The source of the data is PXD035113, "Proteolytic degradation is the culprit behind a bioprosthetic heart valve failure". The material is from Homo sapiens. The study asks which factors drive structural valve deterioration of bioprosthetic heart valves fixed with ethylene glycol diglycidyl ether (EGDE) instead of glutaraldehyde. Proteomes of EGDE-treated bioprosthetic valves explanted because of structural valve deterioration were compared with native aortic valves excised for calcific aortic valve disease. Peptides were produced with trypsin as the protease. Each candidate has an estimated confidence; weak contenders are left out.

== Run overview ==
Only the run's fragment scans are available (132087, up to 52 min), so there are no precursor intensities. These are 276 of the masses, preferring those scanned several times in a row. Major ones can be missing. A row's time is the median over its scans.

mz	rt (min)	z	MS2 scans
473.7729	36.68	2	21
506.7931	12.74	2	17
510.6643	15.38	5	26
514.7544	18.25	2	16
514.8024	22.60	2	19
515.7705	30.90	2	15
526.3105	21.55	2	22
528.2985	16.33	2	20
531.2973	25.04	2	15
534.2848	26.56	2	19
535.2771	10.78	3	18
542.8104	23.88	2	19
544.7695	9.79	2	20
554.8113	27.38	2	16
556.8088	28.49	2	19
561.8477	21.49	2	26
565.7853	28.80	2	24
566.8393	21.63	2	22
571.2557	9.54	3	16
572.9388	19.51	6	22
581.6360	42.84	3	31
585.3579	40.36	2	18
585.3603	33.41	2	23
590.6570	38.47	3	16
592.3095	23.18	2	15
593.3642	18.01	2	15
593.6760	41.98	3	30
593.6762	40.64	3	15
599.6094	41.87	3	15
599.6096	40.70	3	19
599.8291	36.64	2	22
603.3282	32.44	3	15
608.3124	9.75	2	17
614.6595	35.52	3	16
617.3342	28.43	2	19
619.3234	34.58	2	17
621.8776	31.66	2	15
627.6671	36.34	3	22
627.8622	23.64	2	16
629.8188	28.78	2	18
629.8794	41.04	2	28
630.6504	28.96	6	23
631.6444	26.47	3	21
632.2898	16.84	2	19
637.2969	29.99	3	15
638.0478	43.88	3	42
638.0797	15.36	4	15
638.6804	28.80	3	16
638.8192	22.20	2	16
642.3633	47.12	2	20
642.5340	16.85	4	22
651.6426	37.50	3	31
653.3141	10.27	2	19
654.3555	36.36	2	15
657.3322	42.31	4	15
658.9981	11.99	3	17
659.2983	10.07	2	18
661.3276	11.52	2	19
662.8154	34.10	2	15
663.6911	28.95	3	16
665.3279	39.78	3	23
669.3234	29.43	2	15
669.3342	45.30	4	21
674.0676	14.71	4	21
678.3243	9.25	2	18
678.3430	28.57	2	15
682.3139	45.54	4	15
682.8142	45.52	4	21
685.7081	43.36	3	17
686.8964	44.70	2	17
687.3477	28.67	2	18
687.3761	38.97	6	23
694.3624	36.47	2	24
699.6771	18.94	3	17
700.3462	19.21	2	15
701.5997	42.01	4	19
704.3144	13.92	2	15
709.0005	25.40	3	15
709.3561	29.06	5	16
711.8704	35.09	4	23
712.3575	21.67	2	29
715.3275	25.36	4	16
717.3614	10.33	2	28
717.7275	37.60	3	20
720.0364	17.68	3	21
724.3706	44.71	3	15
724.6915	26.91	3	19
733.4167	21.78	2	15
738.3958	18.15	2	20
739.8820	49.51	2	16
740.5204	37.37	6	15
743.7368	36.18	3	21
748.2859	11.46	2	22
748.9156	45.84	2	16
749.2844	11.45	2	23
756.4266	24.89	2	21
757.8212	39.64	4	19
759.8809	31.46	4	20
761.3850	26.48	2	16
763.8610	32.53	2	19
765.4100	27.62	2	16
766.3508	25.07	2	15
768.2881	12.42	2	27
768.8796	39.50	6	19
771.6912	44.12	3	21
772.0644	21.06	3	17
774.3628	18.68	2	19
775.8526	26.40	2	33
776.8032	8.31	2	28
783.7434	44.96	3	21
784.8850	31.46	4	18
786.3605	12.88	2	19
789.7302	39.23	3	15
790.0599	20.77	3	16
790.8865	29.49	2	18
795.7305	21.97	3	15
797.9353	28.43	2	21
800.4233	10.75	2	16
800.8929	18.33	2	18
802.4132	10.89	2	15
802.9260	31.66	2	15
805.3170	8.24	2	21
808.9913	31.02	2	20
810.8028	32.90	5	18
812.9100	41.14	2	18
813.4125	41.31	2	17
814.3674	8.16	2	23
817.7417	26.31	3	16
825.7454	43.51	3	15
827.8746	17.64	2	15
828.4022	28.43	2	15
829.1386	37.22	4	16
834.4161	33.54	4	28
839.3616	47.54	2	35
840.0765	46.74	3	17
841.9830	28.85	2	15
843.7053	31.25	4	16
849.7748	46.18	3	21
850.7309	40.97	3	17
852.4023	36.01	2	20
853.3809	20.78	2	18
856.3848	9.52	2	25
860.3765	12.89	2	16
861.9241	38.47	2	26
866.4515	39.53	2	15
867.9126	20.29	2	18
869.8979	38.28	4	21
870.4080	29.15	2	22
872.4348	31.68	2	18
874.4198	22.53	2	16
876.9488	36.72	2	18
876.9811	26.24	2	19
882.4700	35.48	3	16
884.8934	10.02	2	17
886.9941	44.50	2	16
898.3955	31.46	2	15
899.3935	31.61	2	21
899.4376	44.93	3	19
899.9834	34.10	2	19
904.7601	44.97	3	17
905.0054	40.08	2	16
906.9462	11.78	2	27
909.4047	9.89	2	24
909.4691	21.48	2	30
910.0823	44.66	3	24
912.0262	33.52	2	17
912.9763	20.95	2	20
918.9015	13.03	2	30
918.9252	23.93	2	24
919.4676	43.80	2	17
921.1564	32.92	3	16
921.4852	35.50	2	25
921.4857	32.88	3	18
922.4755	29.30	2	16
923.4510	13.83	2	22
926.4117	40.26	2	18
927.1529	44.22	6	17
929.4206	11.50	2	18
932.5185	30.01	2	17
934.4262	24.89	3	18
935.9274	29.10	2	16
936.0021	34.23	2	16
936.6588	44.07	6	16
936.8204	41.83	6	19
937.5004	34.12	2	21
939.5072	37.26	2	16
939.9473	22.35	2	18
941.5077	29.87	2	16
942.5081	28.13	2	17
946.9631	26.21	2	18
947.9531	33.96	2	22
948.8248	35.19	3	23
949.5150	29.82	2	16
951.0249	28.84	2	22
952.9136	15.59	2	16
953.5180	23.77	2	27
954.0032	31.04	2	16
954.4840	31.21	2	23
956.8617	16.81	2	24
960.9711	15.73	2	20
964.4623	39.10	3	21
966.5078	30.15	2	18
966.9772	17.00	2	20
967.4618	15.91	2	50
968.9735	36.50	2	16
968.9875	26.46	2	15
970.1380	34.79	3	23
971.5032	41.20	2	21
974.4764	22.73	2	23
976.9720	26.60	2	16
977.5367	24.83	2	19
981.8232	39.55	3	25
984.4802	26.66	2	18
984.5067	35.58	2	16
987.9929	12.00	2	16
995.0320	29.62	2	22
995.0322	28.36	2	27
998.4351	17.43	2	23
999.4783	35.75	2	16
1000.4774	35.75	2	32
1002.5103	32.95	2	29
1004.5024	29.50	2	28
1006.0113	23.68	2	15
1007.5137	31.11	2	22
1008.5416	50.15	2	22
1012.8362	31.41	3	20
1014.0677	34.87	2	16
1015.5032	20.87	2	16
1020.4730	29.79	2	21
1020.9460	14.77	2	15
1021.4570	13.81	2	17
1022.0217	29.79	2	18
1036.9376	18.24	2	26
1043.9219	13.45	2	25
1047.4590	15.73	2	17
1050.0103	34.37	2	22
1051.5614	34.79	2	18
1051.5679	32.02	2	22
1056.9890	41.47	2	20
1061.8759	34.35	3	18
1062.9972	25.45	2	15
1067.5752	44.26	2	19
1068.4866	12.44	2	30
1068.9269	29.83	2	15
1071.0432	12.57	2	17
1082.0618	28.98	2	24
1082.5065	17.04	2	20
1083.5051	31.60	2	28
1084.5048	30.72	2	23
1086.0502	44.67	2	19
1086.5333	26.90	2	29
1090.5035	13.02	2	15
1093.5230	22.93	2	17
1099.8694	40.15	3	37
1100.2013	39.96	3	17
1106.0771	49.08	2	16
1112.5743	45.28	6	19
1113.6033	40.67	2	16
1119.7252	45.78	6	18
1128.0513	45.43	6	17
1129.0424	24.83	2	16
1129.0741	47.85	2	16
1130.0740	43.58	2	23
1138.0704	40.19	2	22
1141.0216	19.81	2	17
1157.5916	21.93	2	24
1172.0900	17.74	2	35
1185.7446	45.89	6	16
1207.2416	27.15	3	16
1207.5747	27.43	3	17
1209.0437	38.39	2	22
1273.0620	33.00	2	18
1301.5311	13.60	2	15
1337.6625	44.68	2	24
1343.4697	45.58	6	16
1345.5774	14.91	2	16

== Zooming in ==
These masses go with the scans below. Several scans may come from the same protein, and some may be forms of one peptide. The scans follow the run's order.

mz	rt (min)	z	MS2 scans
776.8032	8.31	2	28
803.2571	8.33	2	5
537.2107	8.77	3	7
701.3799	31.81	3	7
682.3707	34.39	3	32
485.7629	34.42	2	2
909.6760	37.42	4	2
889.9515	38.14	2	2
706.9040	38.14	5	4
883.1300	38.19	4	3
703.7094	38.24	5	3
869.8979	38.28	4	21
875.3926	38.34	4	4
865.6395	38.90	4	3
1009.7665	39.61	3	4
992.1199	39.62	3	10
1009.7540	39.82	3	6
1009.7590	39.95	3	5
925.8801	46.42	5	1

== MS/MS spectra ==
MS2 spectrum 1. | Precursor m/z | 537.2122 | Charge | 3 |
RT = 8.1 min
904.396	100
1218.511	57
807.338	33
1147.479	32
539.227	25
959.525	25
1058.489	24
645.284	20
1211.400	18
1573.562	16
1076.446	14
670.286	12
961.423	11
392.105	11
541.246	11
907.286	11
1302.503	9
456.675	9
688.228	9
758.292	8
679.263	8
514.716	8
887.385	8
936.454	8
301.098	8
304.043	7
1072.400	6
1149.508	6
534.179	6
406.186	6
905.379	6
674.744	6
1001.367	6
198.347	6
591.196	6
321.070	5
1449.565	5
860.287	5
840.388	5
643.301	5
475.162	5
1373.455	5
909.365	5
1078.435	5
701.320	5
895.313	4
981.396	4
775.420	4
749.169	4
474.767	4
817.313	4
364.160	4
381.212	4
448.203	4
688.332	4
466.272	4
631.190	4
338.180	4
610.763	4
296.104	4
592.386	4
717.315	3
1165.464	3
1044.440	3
Putative IDs:
1. C(+57.02)C(+57.02)AAAD(+57.02)PHEC(+57.02)YAK - medium, 75%
From: Albumin (ALB, P02768), if the peptide is right
Identified fragments: 321.070 = b2, 364.160 = internal-PHE, 381.212 = y3, 392.105 = b3, 534.179 = b5, 541.246 = y4, 645.284 = y11++, 670.286 = y5, 758.292 = internal-PHEC(+57.02)YA, 807.338 = y6, 904.396 = y7, 1076.446 = y8, 1147.479 = y9, 1211.400 = b10-H2O, 1218.511 = y10, 1449.565 = y12

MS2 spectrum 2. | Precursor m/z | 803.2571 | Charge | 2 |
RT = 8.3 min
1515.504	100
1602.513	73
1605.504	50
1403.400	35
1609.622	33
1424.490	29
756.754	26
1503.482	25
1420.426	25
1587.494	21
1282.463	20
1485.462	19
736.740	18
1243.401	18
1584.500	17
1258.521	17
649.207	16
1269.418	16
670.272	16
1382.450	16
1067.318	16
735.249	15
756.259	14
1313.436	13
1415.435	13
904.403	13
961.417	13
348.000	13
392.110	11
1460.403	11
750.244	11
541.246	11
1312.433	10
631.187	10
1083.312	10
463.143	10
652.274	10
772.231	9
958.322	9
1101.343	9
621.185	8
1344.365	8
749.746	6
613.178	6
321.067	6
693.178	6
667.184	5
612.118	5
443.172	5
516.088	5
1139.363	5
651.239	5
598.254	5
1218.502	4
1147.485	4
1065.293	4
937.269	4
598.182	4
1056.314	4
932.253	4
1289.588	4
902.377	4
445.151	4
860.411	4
Putative IDs:
1. C(+57.02)C(+57.02)AAADPHEC(+57.02)YAK + an iron(III) ion in place of three protons (+52.911 Da) (site open) - low, 40%
From: Albumin (ALB, P02768), if the peptide is right
Identified fragments: 321.067 = b2, 392.110 = b3, 463.143 = b4, 541.246 = y4, 631.187 = b6-H2O, 649.207 = b6, 1065.293 = b9, 1605.504 = precursor

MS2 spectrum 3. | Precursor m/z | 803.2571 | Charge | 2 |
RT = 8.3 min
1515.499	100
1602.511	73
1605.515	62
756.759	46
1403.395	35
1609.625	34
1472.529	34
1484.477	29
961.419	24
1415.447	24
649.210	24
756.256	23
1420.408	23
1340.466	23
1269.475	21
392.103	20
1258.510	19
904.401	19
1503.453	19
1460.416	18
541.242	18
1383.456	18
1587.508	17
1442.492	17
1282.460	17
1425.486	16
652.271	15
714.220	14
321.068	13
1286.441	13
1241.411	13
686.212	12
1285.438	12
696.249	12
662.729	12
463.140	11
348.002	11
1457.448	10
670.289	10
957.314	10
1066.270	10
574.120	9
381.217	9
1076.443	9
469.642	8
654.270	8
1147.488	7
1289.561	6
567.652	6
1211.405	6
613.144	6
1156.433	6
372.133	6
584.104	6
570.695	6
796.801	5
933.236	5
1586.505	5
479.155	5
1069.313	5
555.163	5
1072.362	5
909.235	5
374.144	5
Putative IDs:
1. C(+57.02)C(+57.02)AAADPHEC(+57.02)YAK plus an iron(III) ion in place of three protons (+52.911 Da), site not determined - low, 40%
From: Albumin (ALB, P02768), if the peptide is right
Identified fragments: 321.068 = b2, 381.217 = y3, 392.103 = b3, 463.140 = b4, 479.155 = y7++, 541.242 = y4, 613.144 = b10++, 649.210 = b6, 957.314 = y7, 1285.438 = y11, 1286.441 = y11 13C

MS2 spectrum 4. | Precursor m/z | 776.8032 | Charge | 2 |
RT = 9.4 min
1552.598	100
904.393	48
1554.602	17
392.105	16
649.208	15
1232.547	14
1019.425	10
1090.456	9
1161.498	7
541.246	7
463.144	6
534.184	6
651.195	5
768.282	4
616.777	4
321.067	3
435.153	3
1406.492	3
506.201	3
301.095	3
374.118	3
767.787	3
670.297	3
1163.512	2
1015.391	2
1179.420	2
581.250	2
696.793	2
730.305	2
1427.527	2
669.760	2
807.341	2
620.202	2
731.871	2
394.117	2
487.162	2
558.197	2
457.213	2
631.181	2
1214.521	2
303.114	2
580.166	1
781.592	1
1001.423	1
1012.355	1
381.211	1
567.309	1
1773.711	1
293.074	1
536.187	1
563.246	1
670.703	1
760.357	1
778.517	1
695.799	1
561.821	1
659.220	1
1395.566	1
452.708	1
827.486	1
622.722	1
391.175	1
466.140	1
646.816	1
Putative IDs:
1. C(+57.02)C(+57.02)AAADPHEC(+57.02)YAK - high, 99%
From: Albumin (ALB, P02768)
Identified fragments: 293.074 = a2, 303.114 = internal-C(+57.02)AA, 321.067 = b2, 381.211 = y3, 392.105 = b3, 452.708 = y7++, 463.144 = b4, 534.184 = b5, 541.246 = y4, 581.250 = y10++, 616.777 = y11++, 649.208 = b6, 659.220 = b11-H2O++, 670.297 = y5, 696.793 = y12++, 767.787 = precursor-H2O++, 768.282 = precursor-NH3++, 807.341 = y6, 904.393 = y7, 1001.423 = y8-H2O, 1012.355 = b9, 1019.425 = y8, 1090.456 = y9, 1161.498 = y10, 1214.521 = y11-H2O, 1232.547 = y11, 1406.492 = b12, 1552.598 = precursor

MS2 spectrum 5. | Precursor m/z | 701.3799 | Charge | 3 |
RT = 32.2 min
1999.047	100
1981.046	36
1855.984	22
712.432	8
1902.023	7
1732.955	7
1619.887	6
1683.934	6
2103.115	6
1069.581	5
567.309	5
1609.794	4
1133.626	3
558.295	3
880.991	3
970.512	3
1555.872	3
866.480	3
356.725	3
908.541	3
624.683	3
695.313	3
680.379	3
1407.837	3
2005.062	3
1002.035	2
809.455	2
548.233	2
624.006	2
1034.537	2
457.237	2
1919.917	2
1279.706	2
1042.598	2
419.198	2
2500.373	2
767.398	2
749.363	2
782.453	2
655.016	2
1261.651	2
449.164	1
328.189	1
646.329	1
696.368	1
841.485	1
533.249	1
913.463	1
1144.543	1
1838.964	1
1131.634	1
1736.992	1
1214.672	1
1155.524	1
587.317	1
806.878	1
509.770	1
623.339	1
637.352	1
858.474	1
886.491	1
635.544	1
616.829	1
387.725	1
Putative IDs:
1. VFD(+57.02)EFKPLVEEPQNLIK - medium, 65%
2. (+57.02)-VFDEFKPLVEEPQNLIK - very low, 20%
From: Albumin (ALB, P02768)
Identified fragments for the first candidate: 356.725 = y6++, 419.198 = b3, 548.233 = b4, 558.295 = b9-NH3++, 695.313 = b5, 712.432 = y6, 841.485 = y7, 913.463 = b15-NH3++, 970.512 = y8, 1002.035 = y16++, 1069.581 = y9, 1261.651 = b10, 1279.706 = y11, 1407.837 = y12, 1683.934 = y14, 1838.964 = y15-NH3, 1855.984 = y15

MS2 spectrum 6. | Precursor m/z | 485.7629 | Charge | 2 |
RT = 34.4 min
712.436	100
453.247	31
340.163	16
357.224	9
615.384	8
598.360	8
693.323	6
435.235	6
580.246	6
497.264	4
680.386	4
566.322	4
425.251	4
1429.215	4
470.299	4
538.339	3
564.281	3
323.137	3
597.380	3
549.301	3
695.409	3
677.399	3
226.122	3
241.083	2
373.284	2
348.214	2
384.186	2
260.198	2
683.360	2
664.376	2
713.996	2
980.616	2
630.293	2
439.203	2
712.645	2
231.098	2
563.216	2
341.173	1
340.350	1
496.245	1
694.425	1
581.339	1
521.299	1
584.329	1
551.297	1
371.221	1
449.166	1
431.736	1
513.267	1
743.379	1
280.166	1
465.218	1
Putative IDs:
1. EEPQNLIK - high, 99%
From: Albumin (ALB, P02768)
Identified fragments: 231.098 = a2, 241.083 = b2-H2O, 260.198 = y2, 340.163 = internal-PQN, 348.214 = y6-NH3++, 373.284 = y3, 453.247 = internal-PQNL, 470.299 = y4-NH3, 580.246 = b5-H2O, 598.360 = y5-NH3, 615.384 = y5, 693.323 = b6-H2O, 695.409 = y6-NH3, 712.436 = y6

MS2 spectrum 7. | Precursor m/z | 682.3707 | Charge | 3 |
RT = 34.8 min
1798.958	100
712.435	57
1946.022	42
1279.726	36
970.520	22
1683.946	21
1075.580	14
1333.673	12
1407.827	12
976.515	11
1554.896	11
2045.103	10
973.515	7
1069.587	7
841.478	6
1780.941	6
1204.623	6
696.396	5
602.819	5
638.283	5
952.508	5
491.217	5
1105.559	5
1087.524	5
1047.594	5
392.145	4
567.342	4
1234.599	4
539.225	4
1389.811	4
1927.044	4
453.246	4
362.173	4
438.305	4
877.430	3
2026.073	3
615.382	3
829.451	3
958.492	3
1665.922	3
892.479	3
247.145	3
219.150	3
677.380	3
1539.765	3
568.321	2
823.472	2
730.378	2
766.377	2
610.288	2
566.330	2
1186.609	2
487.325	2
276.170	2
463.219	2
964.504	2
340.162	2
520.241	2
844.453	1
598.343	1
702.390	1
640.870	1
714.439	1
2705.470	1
Putative IDs:
1. VFDEFKPLVEEPQNLIK - high, 99%
From: Albumin (ALB, P02768)
Identified fragments: 219.150 = a2, 247.145 = b2, 276.170 = internal-FK, 340.162 = internal-PQN, 362.173 = b3, 392.145 = internal-FDE, 438.305 = internal-KPLV, 453.246 = internal-PQNL, 463.219 = a4, 487.325 = y4, 491.217 = b4, 520.241 = internal-DEFK, 566.330 = internal-PQNLI, 602.819 = b10++, 610.288 = a5, 615.382 = y5, 638.283 = b5, 712.435 = y6, 766.377 = b6, 823.472 = y7-H2O, 841.478 = y7, 952.508 = y8-H2O, 958.492 = b8-H2O, 964.504 = y16-H2O++, 970.520 = y8, 973.515 = y16++, 976.515 = b8, 1047.594 = a9, 1069.587 = y9, 1075.580 = b9, 1186.609 = b10-H2O, 1204.623 = b10, 1279.726 = y11, 1333.673 = b11, 1389.811 = y12-H2O, 1407.827 = y12, 1554.896 = y13, 1665.922 = y14-H2O, 1683.946 = y14, 1780.941 = y15-H2O, 1798.958 = y15, 1946.022 = y16, 2045.103 = precursor

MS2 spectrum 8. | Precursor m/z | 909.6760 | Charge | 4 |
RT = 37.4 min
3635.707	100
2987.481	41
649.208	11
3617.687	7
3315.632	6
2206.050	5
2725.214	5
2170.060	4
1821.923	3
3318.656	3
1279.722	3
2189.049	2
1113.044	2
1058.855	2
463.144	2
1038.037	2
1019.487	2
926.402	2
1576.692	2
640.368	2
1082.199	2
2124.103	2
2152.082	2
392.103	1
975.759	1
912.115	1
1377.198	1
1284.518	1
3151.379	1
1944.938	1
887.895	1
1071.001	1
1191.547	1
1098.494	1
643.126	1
Putative IDs:
1. C(+57.02)C(+57.02)AAADPHEC(+57.02)YAK(+57.02)VFDEFKPLVEEPQNLIK - very low, 10%
2. C(+57.02)C(+57.02)AAADPHEC(+57.02)YAKVFDEFK(+57.02)PLVEEPQNLIK - very low, 10%
3. C(+57.02)C(+57.02)AAADPHE(+57.02)C(+57.02)YAKVFDEFKPLVEEPQNLIK - very low, 5%
4. C(+57.02)C(+57.02)AAADPHEC(+57.02)YAKVFDE(+57.02)FKPLVEEPQNLIK - very low, 5%
From: Albumin (ALB, P02768), if the peptide is right
Identified fragments for the first candidate: 392.103 = b3, 463.144 = b4, 640.368 = y11++, 649.208 = b6, 1082.199 = y27+++, 1279.722 = y11, 1377.198 = y22++, 2987.481 = y24, 3315.632 = y28, 3635.707 = precursor

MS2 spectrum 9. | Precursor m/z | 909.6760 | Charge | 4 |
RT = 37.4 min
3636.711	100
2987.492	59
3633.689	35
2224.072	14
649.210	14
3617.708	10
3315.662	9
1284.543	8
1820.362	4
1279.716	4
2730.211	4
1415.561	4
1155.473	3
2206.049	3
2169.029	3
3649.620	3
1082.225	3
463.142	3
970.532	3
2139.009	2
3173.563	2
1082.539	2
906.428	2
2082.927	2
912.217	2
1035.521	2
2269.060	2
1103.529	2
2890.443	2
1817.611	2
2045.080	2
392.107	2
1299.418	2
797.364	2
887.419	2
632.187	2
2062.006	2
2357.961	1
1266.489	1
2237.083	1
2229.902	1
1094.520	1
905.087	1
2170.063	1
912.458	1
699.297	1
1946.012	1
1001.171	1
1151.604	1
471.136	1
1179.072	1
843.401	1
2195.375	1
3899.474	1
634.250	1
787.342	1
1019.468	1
Putative IDs:
1. C(+57.02)C(+57.02)AAADPH(+57.02)EC(+57.02)YAKVFDEFKPLVEEPQNLIK - very low, 15%
2. C(+57.02)C(+57.02)AAADPHEC(+57.02)YAK(+57.02)VFDEFKPLVEEPQNLIK - very low, 10%
3. C(+57.02)C(+57.02)AAADPHE(+57.02)C(+57.02)YAKVFDEFKPLVEEPQNLIK - very low, 5%
From: Albumin (ALB, P02768), if the peptide is right
Identified fragments for the first candidate: 392.107 = b3, 463.142 = b4, 649.210 = b6, 970.532 = y8, 1082.225 = y27+++, 1279.716 = y11, 1946.012 = y16, 2045.080 = y17, 2890.443 = y23, 2987.492 = y24, 3173.563 = y26, 3315.662 = y28

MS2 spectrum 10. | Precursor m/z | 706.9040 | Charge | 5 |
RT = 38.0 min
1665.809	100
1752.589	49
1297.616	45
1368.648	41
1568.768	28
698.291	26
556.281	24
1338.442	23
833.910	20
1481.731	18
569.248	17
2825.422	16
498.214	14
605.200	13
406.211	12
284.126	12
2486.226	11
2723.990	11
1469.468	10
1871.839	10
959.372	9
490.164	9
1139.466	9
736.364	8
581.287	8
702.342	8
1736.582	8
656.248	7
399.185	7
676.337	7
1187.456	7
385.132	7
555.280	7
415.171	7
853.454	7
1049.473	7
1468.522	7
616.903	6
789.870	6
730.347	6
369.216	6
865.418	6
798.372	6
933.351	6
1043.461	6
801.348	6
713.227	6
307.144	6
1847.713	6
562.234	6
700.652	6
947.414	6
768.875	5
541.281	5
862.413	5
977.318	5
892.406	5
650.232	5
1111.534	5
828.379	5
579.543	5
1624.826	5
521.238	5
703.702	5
Putative IDs:
1. SHC(+57.02)IAEVENDEM(+15.99)PADLPSLAADFVESKDVC(+57.02)K with a calcium ion in place of two protons (+37.947 Da); the site is not settled - low, 60%
2. SHC(+57.02)IAEVENDEMP(+15.99)ADLPSLAADFVESKDVC(+57.02)K and a calcium ion in place of two protons (+37.947 Da), position not fixed by the fragments - very low, 30%
From: Albumin (ALB, P02768)
Identified fragments for the first candidate: 307.144 = y2, 369.216 = internal-PSLA, 385.132 = b3, 399.185 = b7++, 406.211 = y3, 498.214 = b4, 521.238 = y4, 555.280 = internal-PSLAAD, 556.281 = y9++, 569.248 = b5, 698.291 = b6, 700.652 = y19+++, 736.364 = y6, 865.418 = y7, 933.351 = b16++, 1049.473 = y28+++, 1111.534 = y9, 1297.616 = y11, 1368.648 = y12, 1481.731 = y13, 1568.768 = y14, 1665.809 = y15, 1752.589 = b15, 1847.713 = b16-H2O

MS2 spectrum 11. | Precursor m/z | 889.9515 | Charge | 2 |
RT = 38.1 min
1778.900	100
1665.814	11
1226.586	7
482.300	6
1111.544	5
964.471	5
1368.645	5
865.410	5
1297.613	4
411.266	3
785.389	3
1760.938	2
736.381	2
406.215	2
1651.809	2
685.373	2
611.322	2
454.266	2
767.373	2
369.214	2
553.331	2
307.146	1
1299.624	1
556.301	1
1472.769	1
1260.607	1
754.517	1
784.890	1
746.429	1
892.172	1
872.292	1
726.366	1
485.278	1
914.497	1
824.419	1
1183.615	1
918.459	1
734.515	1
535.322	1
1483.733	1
Putative IDs:
1. LPSLAADFVESKDVC(+57.02)K - high, 99%
From: Albumin (ALB, P02768)
Identified fragments: 307.146 = y2, 369.214 = internal-PSLA, 406.215 = y3, 411.266 = b4, 482.300 = b5, 535.322 = b6-H2O, 553.331 = b6, 784.890 = y14++, 824.419 = y15-H2O++, 865.410 = y7, 914.497 = b9, 964.471 = y8, 1111.544 = y9, 1226.586 = y10, 1297.613 = y11, 1368.645 = y12, 1472.769 = b14, 1665.814 = y15, 1778.900 = precursor

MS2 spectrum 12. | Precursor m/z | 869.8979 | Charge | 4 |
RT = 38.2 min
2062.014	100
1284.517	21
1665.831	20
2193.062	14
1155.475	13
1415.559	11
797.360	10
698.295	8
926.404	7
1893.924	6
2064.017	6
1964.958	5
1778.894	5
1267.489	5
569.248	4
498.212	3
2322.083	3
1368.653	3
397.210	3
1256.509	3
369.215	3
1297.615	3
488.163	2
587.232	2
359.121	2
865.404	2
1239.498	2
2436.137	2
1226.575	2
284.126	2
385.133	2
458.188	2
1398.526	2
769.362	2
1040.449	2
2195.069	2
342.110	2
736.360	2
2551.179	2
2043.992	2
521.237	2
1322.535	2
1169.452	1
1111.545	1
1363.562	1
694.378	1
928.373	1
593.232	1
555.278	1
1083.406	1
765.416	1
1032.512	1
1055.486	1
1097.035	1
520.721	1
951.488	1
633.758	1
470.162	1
Against scan 11, this peptide measures about 1697.67 Da heavier. The peaks in common include that scan's y7, y9, y10, y11, y12 and y15.
Putative IDs:
1. SHC(+57.02)IAEVENDEMPADLPSLAADFVESKDVC(+57.02)K - high, 99%
From: Albumin (ALB, P02768)
Identified fragments: 284.126 = internal-PAD, 359.121 = internal-END, 369.215 = internal-PSLA, 385.133 = b3, 397.210 = internal-PADL, 458.188 = internal-VEND, 488.163 = internal-ENDE, 498.212 = b4, 520.721 = b9++, 521.237 = y4, 555.278 = internal-PSLAAD, 569.248 = b5, 633.758 = b11-H2O++, 698.295 = b6, 736.360 = y6, 769.362 = a7, 797.360 = b7, 865.404 = y7, 926.404 = b8, 1040.449 = b9, 1097.035 = y20++, 1111.545 = y9, 1155.475 = b10, 1226.575 = y10, 1267.489 = b11-NH3, 1284.517 = b11, 1297.615 = y11, 1368.653 = y12, 1398.526 = b12-NH3, 1415.559 = b12, 1665.831 = y15, 1778.894 = y16, 1893.924 = y17, 1964.958 = y18, 2043.992 = y19-H2O, 2062.014 = y19, 2193.062 = y20, 2322.083 = y21, 2551.179 = y23

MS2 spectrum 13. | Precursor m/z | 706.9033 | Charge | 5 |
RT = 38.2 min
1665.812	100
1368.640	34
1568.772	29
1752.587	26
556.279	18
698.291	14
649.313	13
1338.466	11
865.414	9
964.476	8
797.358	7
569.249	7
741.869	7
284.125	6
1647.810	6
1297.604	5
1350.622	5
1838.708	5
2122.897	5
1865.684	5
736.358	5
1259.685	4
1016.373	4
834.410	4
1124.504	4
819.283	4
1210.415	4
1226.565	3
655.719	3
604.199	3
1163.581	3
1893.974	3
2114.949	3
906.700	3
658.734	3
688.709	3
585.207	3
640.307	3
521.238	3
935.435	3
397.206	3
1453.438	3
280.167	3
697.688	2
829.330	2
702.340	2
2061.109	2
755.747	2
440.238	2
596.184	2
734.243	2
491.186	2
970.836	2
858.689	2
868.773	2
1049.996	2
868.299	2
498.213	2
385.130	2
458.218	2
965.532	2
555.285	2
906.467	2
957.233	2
Compared with scan 12, this peptide measures about 53.92 Da heavier. Recurring here: that scan's b7, y4, y6, y7, y10, y11, y12 and y15.
Putative IDs:
1. SHC(+57.02)IAEVENDEM(+15.99)PADLPSLAADFVESKDVC(+57.02)K, carrying a calcium ion in place of two protons (+37.947 Da) at an undetermined site - medium, 65%
2. SHC(+57.02)IAEVENDEMP(+15.99)ADLPSLAADFVESKDVC(+57.02)K, carrying a calcium ion in place of two protons (+37.947 Da) at an undetermined site - very low, 20%
From: Albumin (ALB, P02768)
Identified fragments for the first candidate: 284.125 = internal-PAD, 385.130 = b3, 397.206 = internal-PADL, 498.213 = b4, 521.238 = y4, 556.279 = y9++, 569.249 = b5, 640.307 = y11-H2O++, 649.313 = y11++, 698.291 = b6, 736.358 = y6, 797.358 = b7, 819.283 = b14++, 865.414 = y7, 868.299 = b15-NH3++, 964.476 = y8, 1016.373 = b18-H2O++, 1226.565 = y10, 1297.604 = y11, 1350.622 = y12-H2O, 1368.640 = y12, 1568.772 = y14, 1647.810 = y15-H2O, 1665.812 = y15, 1752.587 = b15, 1865.684 = b16

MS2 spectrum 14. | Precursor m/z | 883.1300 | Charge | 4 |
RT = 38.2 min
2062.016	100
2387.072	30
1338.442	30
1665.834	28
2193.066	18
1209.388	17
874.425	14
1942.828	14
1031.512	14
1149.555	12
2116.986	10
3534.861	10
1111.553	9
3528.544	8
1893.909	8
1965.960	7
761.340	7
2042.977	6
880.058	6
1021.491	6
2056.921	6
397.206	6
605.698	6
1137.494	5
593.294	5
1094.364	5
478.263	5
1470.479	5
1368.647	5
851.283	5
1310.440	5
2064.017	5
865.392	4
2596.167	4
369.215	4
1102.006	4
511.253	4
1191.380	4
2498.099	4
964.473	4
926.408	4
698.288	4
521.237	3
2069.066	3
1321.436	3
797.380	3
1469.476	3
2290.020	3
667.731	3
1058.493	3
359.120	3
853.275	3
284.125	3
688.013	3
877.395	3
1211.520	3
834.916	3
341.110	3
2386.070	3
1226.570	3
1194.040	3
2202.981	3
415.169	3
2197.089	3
Putative IDs:
1. SHC(+57.02)IAEVENDEMPADLPSLAADFVESKDVC(+57.02)K with an iron(III) ion in place of three protons (+52.911 Da); the site is not settled - low, 40%
From: Albumin (ALB, P02768), if the peptide is right
Identified fragments: 284.125 = internal-PAD, 369.215 = internal-PSLA, 397.206 = internal-PADL, 521.237 = y4, 688.013 = y19+++, 698.288 = b6, 865.392 = y7, 926.408 = b8, 964.473 = y8, 1031.512 = y19++, 1111.553 = y9, 1191.380 = b10-NH3, 1226.570 = y10, 1368.647 = y12, 1665.834 = y15, 1893.909 = y17, 2062.016 = y19, 2193.066 = y20

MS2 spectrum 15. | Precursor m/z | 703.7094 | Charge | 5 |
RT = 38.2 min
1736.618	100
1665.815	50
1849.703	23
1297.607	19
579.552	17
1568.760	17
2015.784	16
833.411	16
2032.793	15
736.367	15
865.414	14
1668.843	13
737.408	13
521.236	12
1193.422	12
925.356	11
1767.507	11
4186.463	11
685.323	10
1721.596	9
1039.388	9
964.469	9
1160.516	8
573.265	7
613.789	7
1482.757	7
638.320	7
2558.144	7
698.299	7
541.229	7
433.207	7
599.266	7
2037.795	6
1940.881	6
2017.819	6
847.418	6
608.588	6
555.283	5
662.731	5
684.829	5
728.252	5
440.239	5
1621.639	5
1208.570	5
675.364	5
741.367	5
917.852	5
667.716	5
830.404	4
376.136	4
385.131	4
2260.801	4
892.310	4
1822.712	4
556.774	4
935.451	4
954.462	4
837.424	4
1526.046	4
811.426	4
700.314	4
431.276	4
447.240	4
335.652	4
Putative IDs:
1. SHC(+57.02)IAEVENDEMPADLPSLAADFVESKDVC(+57.02)K, carrying a calcium ion in place of two protons (+37.947 Da) at an undetermined site - low, 40%
From: Albumin (ALB, P02768), if the peptide is right
Identified fragments: 385.131 = b3, 433.207 = y7++, 521.236 = y4, 613.789 = y10++, 684.829 = y12++, 698.299 = b6, 736.367 = y6, 741.367 = y13++, 833.411 = y15++, 865.414 = y7, 925.356 = b16++, 964.469 = y8, 1208.570 = y10-H2O, 1297.607 = y11, 1568.760 = y14, 1665.815 = y15, 1736.618 = b15, 1849.703 = b16, 2015.784 = b18-H2O

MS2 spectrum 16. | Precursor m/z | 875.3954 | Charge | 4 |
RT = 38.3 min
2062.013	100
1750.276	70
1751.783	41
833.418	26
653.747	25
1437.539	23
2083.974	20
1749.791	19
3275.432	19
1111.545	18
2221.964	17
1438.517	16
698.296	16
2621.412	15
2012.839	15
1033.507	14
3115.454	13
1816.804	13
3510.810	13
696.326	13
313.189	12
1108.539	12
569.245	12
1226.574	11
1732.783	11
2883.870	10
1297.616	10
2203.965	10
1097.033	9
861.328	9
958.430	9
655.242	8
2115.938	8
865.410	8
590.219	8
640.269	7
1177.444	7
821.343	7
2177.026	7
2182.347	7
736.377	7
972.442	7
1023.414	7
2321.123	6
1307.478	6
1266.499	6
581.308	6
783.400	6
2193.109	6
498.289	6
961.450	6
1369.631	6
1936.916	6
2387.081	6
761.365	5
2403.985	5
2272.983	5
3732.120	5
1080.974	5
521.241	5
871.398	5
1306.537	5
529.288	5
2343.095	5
Putative IDs:
1. SHC(+57.02)IAEVENDEMPADLPSLAADFVESKDVC(+57.02)K with a sodium ion in place of a proton (+21.982 Da) (unlocalised) - low, 40%
From: Albumin (ALB, P02768), if the peptide is right
Identified fragments: 521.241 = y4, 569.245 = b5, 653.747 = b11++, 698.296 = b6, 736.377 = y6, 833.418 = y15++, 865.410 = y7, 1097.033 = y20++, 1111.545 = y9, 1177.444 = b10, 1226.574 = y10, 1297.616 = y11, 1437.539 = b12, 2062.013 = y19, 2272.983 = b21

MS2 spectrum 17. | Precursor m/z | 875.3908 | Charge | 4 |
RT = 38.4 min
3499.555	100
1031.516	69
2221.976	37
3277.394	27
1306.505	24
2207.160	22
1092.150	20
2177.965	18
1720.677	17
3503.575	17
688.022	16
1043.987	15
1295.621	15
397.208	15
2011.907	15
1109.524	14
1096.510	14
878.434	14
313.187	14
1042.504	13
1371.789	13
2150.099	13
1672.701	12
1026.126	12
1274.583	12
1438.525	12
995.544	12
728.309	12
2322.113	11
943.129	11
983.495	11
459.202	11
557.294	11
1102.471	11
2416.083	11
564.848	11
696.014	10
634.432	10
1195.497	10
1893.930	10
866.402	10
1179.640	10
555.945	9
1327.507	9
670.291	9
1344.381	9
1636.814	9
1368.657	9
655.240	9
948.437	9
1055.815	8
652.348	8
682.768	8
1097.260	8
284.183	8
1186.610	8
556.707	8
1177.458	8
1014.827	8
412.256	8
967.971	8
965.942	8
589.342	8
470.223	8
Putative IDs: unknown

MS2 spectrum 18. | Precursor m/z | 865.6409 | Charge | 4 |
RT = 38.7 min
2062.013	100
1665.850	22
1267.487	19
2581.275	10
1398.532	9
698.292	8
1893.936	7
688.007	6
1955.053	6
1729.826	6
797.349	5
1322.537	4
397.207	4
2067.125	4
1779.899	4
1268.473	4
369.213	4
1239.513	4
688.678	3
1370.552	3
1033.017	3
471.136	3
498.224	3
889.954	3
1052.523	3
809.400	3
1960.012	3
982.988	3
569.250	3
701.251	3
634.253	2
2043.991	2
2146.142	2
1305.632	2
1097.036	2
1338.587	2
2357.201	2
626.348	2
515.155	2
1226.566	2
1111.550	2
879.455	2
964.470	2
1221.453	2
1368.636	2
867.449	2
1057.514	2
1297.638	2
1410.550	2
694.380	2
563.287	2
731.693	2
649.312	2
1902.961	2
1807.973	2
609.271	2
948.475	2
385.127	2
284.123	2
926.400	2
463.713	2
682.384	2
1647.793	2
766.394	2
Against scan 12, the neutral mass is about 17.03 Da lighter. Shared peaks include scan 12's b7, b8, y9, y10, y12, y17, y19 and y20++. Moved by the same mass: that scan's b11 to 1267.487, b12 to 1398.532.
Putative IDs:
1. SHC(+57.02)IAEVEN(-17.03)DEMPADLPSLAADFVESKDVC(+57.02)K - medium, 70%
From: Albumin (ALB, P02768), if the peptide is right
Identified fragments: 284.123 = internal-PAD, 369.213 = internal-PSLA, 385.127 = b3, 397.207 = internal-PADL, 463.713 = b8++, 471.136 = internal-EN(-17.03)DE, 569.250 = b5, 634.253 = b11++, 649.312 = y11++, 688.007 = y19+++, 698.292 = b6, 731.693 = y20+++, 797.349 = b7, 889.954 = y16++, 926.400 = b8, 964.470 = y8, 982.988 = y18++, 1097.036 = y20++, 1111.550 = y9, 1226.566 = y10, 1239.513 = b23-H2O++, 1267.487 = b11, 1368.636 = y12, 1398.532 = b12, 1647.793 = y15-H2O, 1893.936 = y17, 2043.991 = y19-H2O, 2062.013 = y19

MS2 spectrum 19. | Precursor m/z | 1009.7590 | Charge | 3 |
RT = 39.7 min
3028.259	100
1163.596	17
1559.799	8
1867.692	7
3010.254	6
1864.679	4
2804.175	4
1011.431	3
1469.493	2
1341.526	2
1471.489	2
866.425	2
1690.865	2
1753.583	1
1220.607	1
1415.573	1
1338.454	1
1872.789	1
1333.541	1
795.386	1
Putative IDs:
1. SHC(+57.02)IAEVENDEMPADLPSLAADFVESK plus an iron(III) ion in place of three protons (+52.911 Da), site not determined - low, 40%
From: Albumin (ALB, P02768), if the peptide is right
Identified fragments: 795.386 = y7, 866.425 = y8, 1163.596 = y11, 1559.799 = y15, 1864.679 = b16, 1872.789 = y17

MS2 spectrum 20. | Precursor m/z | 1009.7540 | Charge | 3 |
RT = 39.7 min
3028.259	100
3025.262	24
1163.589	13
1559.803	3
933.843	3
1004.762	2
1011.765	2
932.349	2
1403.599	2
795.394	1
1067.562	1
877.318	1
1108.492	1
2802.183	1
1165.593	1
Putative IDs:
1. SHC(+57.02)IAEVENDEMPADLPSLAADFVESK with an iron(III) ion in place of three protons (+52.911 Da); the site is not settled - low, 40%
From: Albumin (ALB, P02768), if the peptide is right
Identified fragments: 795.394 = y7, 1163.589 = y11, 1559.803 = y15

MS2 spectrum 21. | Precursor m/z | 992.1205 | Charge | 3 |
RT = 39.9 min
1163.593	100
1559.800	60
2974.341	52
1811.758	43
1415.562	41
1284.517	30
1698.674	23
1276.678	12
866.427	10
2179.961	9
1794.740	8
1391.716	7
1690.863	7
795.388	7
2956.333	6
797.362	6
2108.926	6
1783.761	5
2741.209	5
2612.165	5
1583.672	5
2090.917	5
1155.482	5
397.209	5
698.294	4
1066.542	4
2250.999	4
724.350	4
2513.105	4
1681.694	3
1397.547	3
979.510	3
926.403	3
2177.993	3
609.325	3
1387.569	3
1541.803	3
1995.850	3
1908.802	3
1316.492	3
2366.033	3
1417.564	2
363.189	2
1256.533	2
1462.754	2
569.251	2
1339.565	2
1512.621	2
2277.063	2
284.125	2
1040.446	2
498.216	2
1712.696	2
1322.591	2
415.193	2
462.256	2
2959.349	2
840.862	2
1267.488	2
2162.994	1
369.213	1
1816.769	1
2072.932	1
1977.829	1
Relative to scan 12, the neutral mass is about 502.22 Da lighter. Shared peaks include scan 12's b5, b6, b7, b8, b9, b10, b11 and b12. Shifted by that mass: scan 12's y7 to 363.189 (y3 here), y9 to 609.325 (y5 here), y10 to 724.350 (y6 here), y11 to 795.388 (y7 here), y12 to 866.427 (y8 here).
Putative IDs:
1. SHC(+57.02)IAEVENDEMPADLPSLAADFVESK - high, 99%
From: Albumin (ALB, P02768)
Identified fragments: 284.125 = internal-PAD, 363.189 = y3, 369.213 = internal-PSLA, 397.209 = internal-PADL, 462.256 = y4, 498.216 = b4, 569.251 = b5, 609.325 = y5, 698.294 = b6, 724.350 = y6, 795.388 = y7, 797.362 = b7, 866.427 = y8, 926.403 = b8, 979.510 = y9, 1040.446 = b9, 1066.542 = y10, 1155.482 = b10, 1163.593 = y11, 1267.488 = b11-NH3, 1276.678 = y12, 1284.517 = b11, 1387.569 = a12, 1391.716 = y13, 1397.547 = b12-H2O, 1415.562 = b12, 1462.754 = y14, 1512.621 = b13, 1559.800 = y15, 1698.674 = b15, 1783.761 = a16, 1794.740 = b16-NH3, 1811.758 = b16, 1908.802 = b17, 1977.829 = b18-H2O, 1995.850 = b18, 2090.917 = b19-H2O, 2108.926 = b19, 2177.993 = y20, 2179.961 = b20, 2250.999 = b21, 2277.063 = y21, 2366.033 = b22, 2513.105 = b23, 2612.165 = b24, 2741.209 = b25, 2974.341 = precursor

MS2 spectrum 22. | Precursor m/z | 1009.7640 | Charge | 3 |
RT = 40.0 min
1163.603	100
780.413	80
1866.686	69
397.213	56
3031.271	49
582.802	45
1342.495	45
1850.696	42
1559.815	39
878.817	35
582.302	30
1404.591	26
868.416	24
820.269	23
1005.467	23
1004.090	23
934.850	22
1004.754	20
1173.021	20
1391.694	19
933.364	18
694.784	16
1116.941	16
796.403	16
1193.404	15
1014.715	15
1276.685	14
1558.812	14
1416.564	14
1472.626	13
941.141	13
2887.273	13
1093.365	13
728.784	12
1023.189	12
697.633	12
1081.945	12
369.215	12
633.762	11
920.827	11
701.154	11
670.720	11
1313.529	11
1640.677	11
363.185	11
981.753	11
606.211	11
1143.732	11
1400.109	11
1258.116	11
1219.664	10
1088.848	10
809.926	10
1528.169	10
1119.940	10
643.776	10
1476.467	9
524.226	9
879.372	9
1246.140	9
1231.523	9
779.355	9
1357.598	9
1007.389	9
Putative IDs:
1. SHC(+57.02)IAEVENDEMPADLPSLAADFVESK with an iron(III) ion in place of three protons (+52.911 Da) (unlocalised) - low, 40%
From: Albumin (ALB, P02768), if the peptide is right
Identified fragments: 363.185 = y3, 369.215 = internal-PSLA, 397.213 = internal-PADL, 582.302 = y11++, 779.355 = b7-H2O, 780.413 = y15++, 1004.090 = precursor-NH3+++, 1093.365 = b9, 1116.941 = b20++, 1163.603 = y11, 1276.685 = y12, 1391.694 = y13, 1559.815 = y15

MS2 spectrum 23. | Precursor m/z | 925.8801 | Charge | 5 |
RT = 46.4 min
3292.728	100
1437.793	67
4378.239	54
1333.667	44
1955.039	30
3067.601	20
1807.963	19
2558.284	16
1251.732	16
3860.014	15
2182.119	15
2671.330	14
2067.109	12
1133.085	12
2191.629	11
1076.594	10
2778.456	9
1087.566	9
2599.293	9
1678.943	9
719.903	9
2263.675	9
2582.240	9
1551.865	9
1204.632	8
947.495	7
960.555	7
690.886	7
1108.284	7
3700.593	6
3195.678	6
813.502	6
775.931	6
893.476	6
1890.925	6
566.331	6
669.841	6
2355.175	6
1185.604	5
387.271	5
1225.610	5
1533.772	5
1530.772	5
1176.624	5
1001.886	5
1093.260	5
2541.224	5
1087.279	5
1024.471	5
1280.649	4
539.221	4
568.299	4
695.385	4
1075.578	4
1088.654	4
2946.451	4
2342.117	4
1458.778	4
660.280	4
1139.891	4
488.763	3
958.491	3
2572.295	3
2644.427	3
Relative to scan 7, this peptide measures about 2580.27 Da heavier. The peaks in common include that scan's b9, b10 and b11. Shifted by that mass, divided by the ion's charge: that scan's y4 to 3067.601 (y25 here), y5 to 3195.678 (y26 here), y6 to 3292.728 (y27 here), y11 to 3860.014 (y32 here), y16++ to 2263.675 (y37++ here).
Putative IDs:
1. VFDEFKPLVEEPQNLIKQNC(+57.02)ELFEQLGEYKFQNALLVR - high, 99%
From: Albumin (ALB, P02768)
Identified fragments: 387.271 = y3, 488.763 = b8++, 566.331 = internal-PQNLI, 568.299 = internal-PLVEE, 690.886 = y11++, 775.931 = y13++, 813.502 = y7, 947.495 = y23+++, 958.491 = b8-H2O, 960.555 = y8, 1075.578 = b9, 1088.654 = y9, 1176.624 = a10, 1204.632 = b10, 1251.732 = y10, 1333.667 = b11, 1437.793 = y12, 1678.943 = y14, 1807.963 = y15, 1955.039 = y16, 2263.675 = y37++, 2541.224 = b21-NH3, 2558.284 = b21, 2582.240 = y21-NH3, 2599.293 = y21, 2671.330 = b22, 3067.601 = y25, 3195.678 = y26, 3292.728 = y27, 3860.014 = y32

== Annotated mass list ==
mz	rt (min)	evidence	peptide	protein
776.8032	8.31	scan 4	C(+57.02)C(+57.02)AAADPHEC(+57.02)YAK	ALB
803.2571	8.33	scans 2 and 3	C(+57.02)C(+57.02)AAADPHEC(+57.02)YAK with an iron(III) ion in place of three protons (+52.911 Da); the site is not settled (only a guess)	ALB, if the peptide is right
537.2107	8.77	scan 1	C(+57.02)C(+57.02)AAAD(+57.02)PHEC(+57.02)YAK (uncertain)	ALB, if the peptide is right
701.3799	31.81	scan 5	VFD(+57.02)EFKPLVEEPQNLIK (site uncertain)	ALB
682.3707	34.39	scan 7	VFDEFKPLVEEPQNLIK	ALB
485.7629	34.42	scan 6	EEPQNLIK	ALB
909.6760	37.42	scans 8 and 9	C(+57.02)C(+57.02)AAADPH(+57.02)EC(+57.02)YAKVFDEFKPLVEEPQNLIK (only a guess)	ALB, if the peptide is right
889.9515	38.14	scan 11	LPSLAADFVESKDVC(+57.02)K	ALB
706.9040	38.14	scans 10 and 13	SHC(+57.02)IAEVENDEM(+15.99)PADLPSLAADFVESKDVC(+57.02)K with a calcium ion in place of two protons (+37.947 Da); the site is not settled (site uncertain)	ALB
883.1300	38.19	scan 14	SHC(+57.02)IAEVENDEMPADLPSLAADFVESKDVC(+57.02)K and an iron(III) ion in place of three protons (+52.911 Da), position not fixed by the fragments (only a guess)	ALB, if the peptide is right
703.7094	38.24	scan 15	SHC(+57.02)IAEVENDEMPADLPSLAADFVESKDVC(+57.02)K with a calcium ion in place of two protons (+37.947 Da); the site is not settled (only a guess)	ALB, if the peptide is right
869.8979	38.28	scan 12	SHC(+57.02)IAEVENDEMPADLPSLAADFVESKDVC(+57.02)K	ALB
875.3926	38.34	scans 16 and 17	SHC(+57.02)IAEVENDEMPADLPSLAADFVESKDVC(+57.02)K with a sodium ion in place of a proton (+21.982 Da); the site is not settled (only a guess)	ALB, if the peptide is right
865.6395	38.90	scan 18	SHC(+57.02)IAEVEN(-17.03)DEMPADLPSLAADFVESKDVC(+57.02)K (uncertain)	ALB, if the peptide is right
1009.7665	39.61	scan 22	SHC(+57.02)IAEVENDEMPADLPSLAADFVESK with an iron(III) ion in place of three protons (+52.911 Da) (unlocalised) (only a guess)	ALB, if the peptide is right
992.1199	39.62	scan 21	SHC(+57.02)IAEVENDEMPADLPSLAADFVESK	ALB
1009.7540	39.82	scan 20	SHC(+57.02)IAEVENDEMPADLPSLAADFVESK + an iron(III) ion in place of three protons (+52.911 Da) (site open) (only a guess)	ALB, if the peptide is right
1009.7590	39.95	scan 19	SHC(+57.02)IAEVENDEMPADLPSLAADFVESK and an iron(III) ion in place of three protons (+52.911 Da), position not fixed by the fragments (only a guess)	ALB, if the peptide is right
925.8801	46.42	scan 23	VFDEFKPLVEEPQNLIKQNC(+57.02)ELFEQLGEYKFQNALLVR	ALB

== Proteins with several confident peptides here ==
- Scans 4, 5, 6, 7, 10, 11, 12, 13, 21 and 23: 7 peptides of Albumin (ALB, P02768). These scans cover residues 311-341 and 384-434 of its 609 residues. Scans 1, 2, 3, 8, 9, 14, 15, 16, 18, 19, 20 and 22 may belong here too.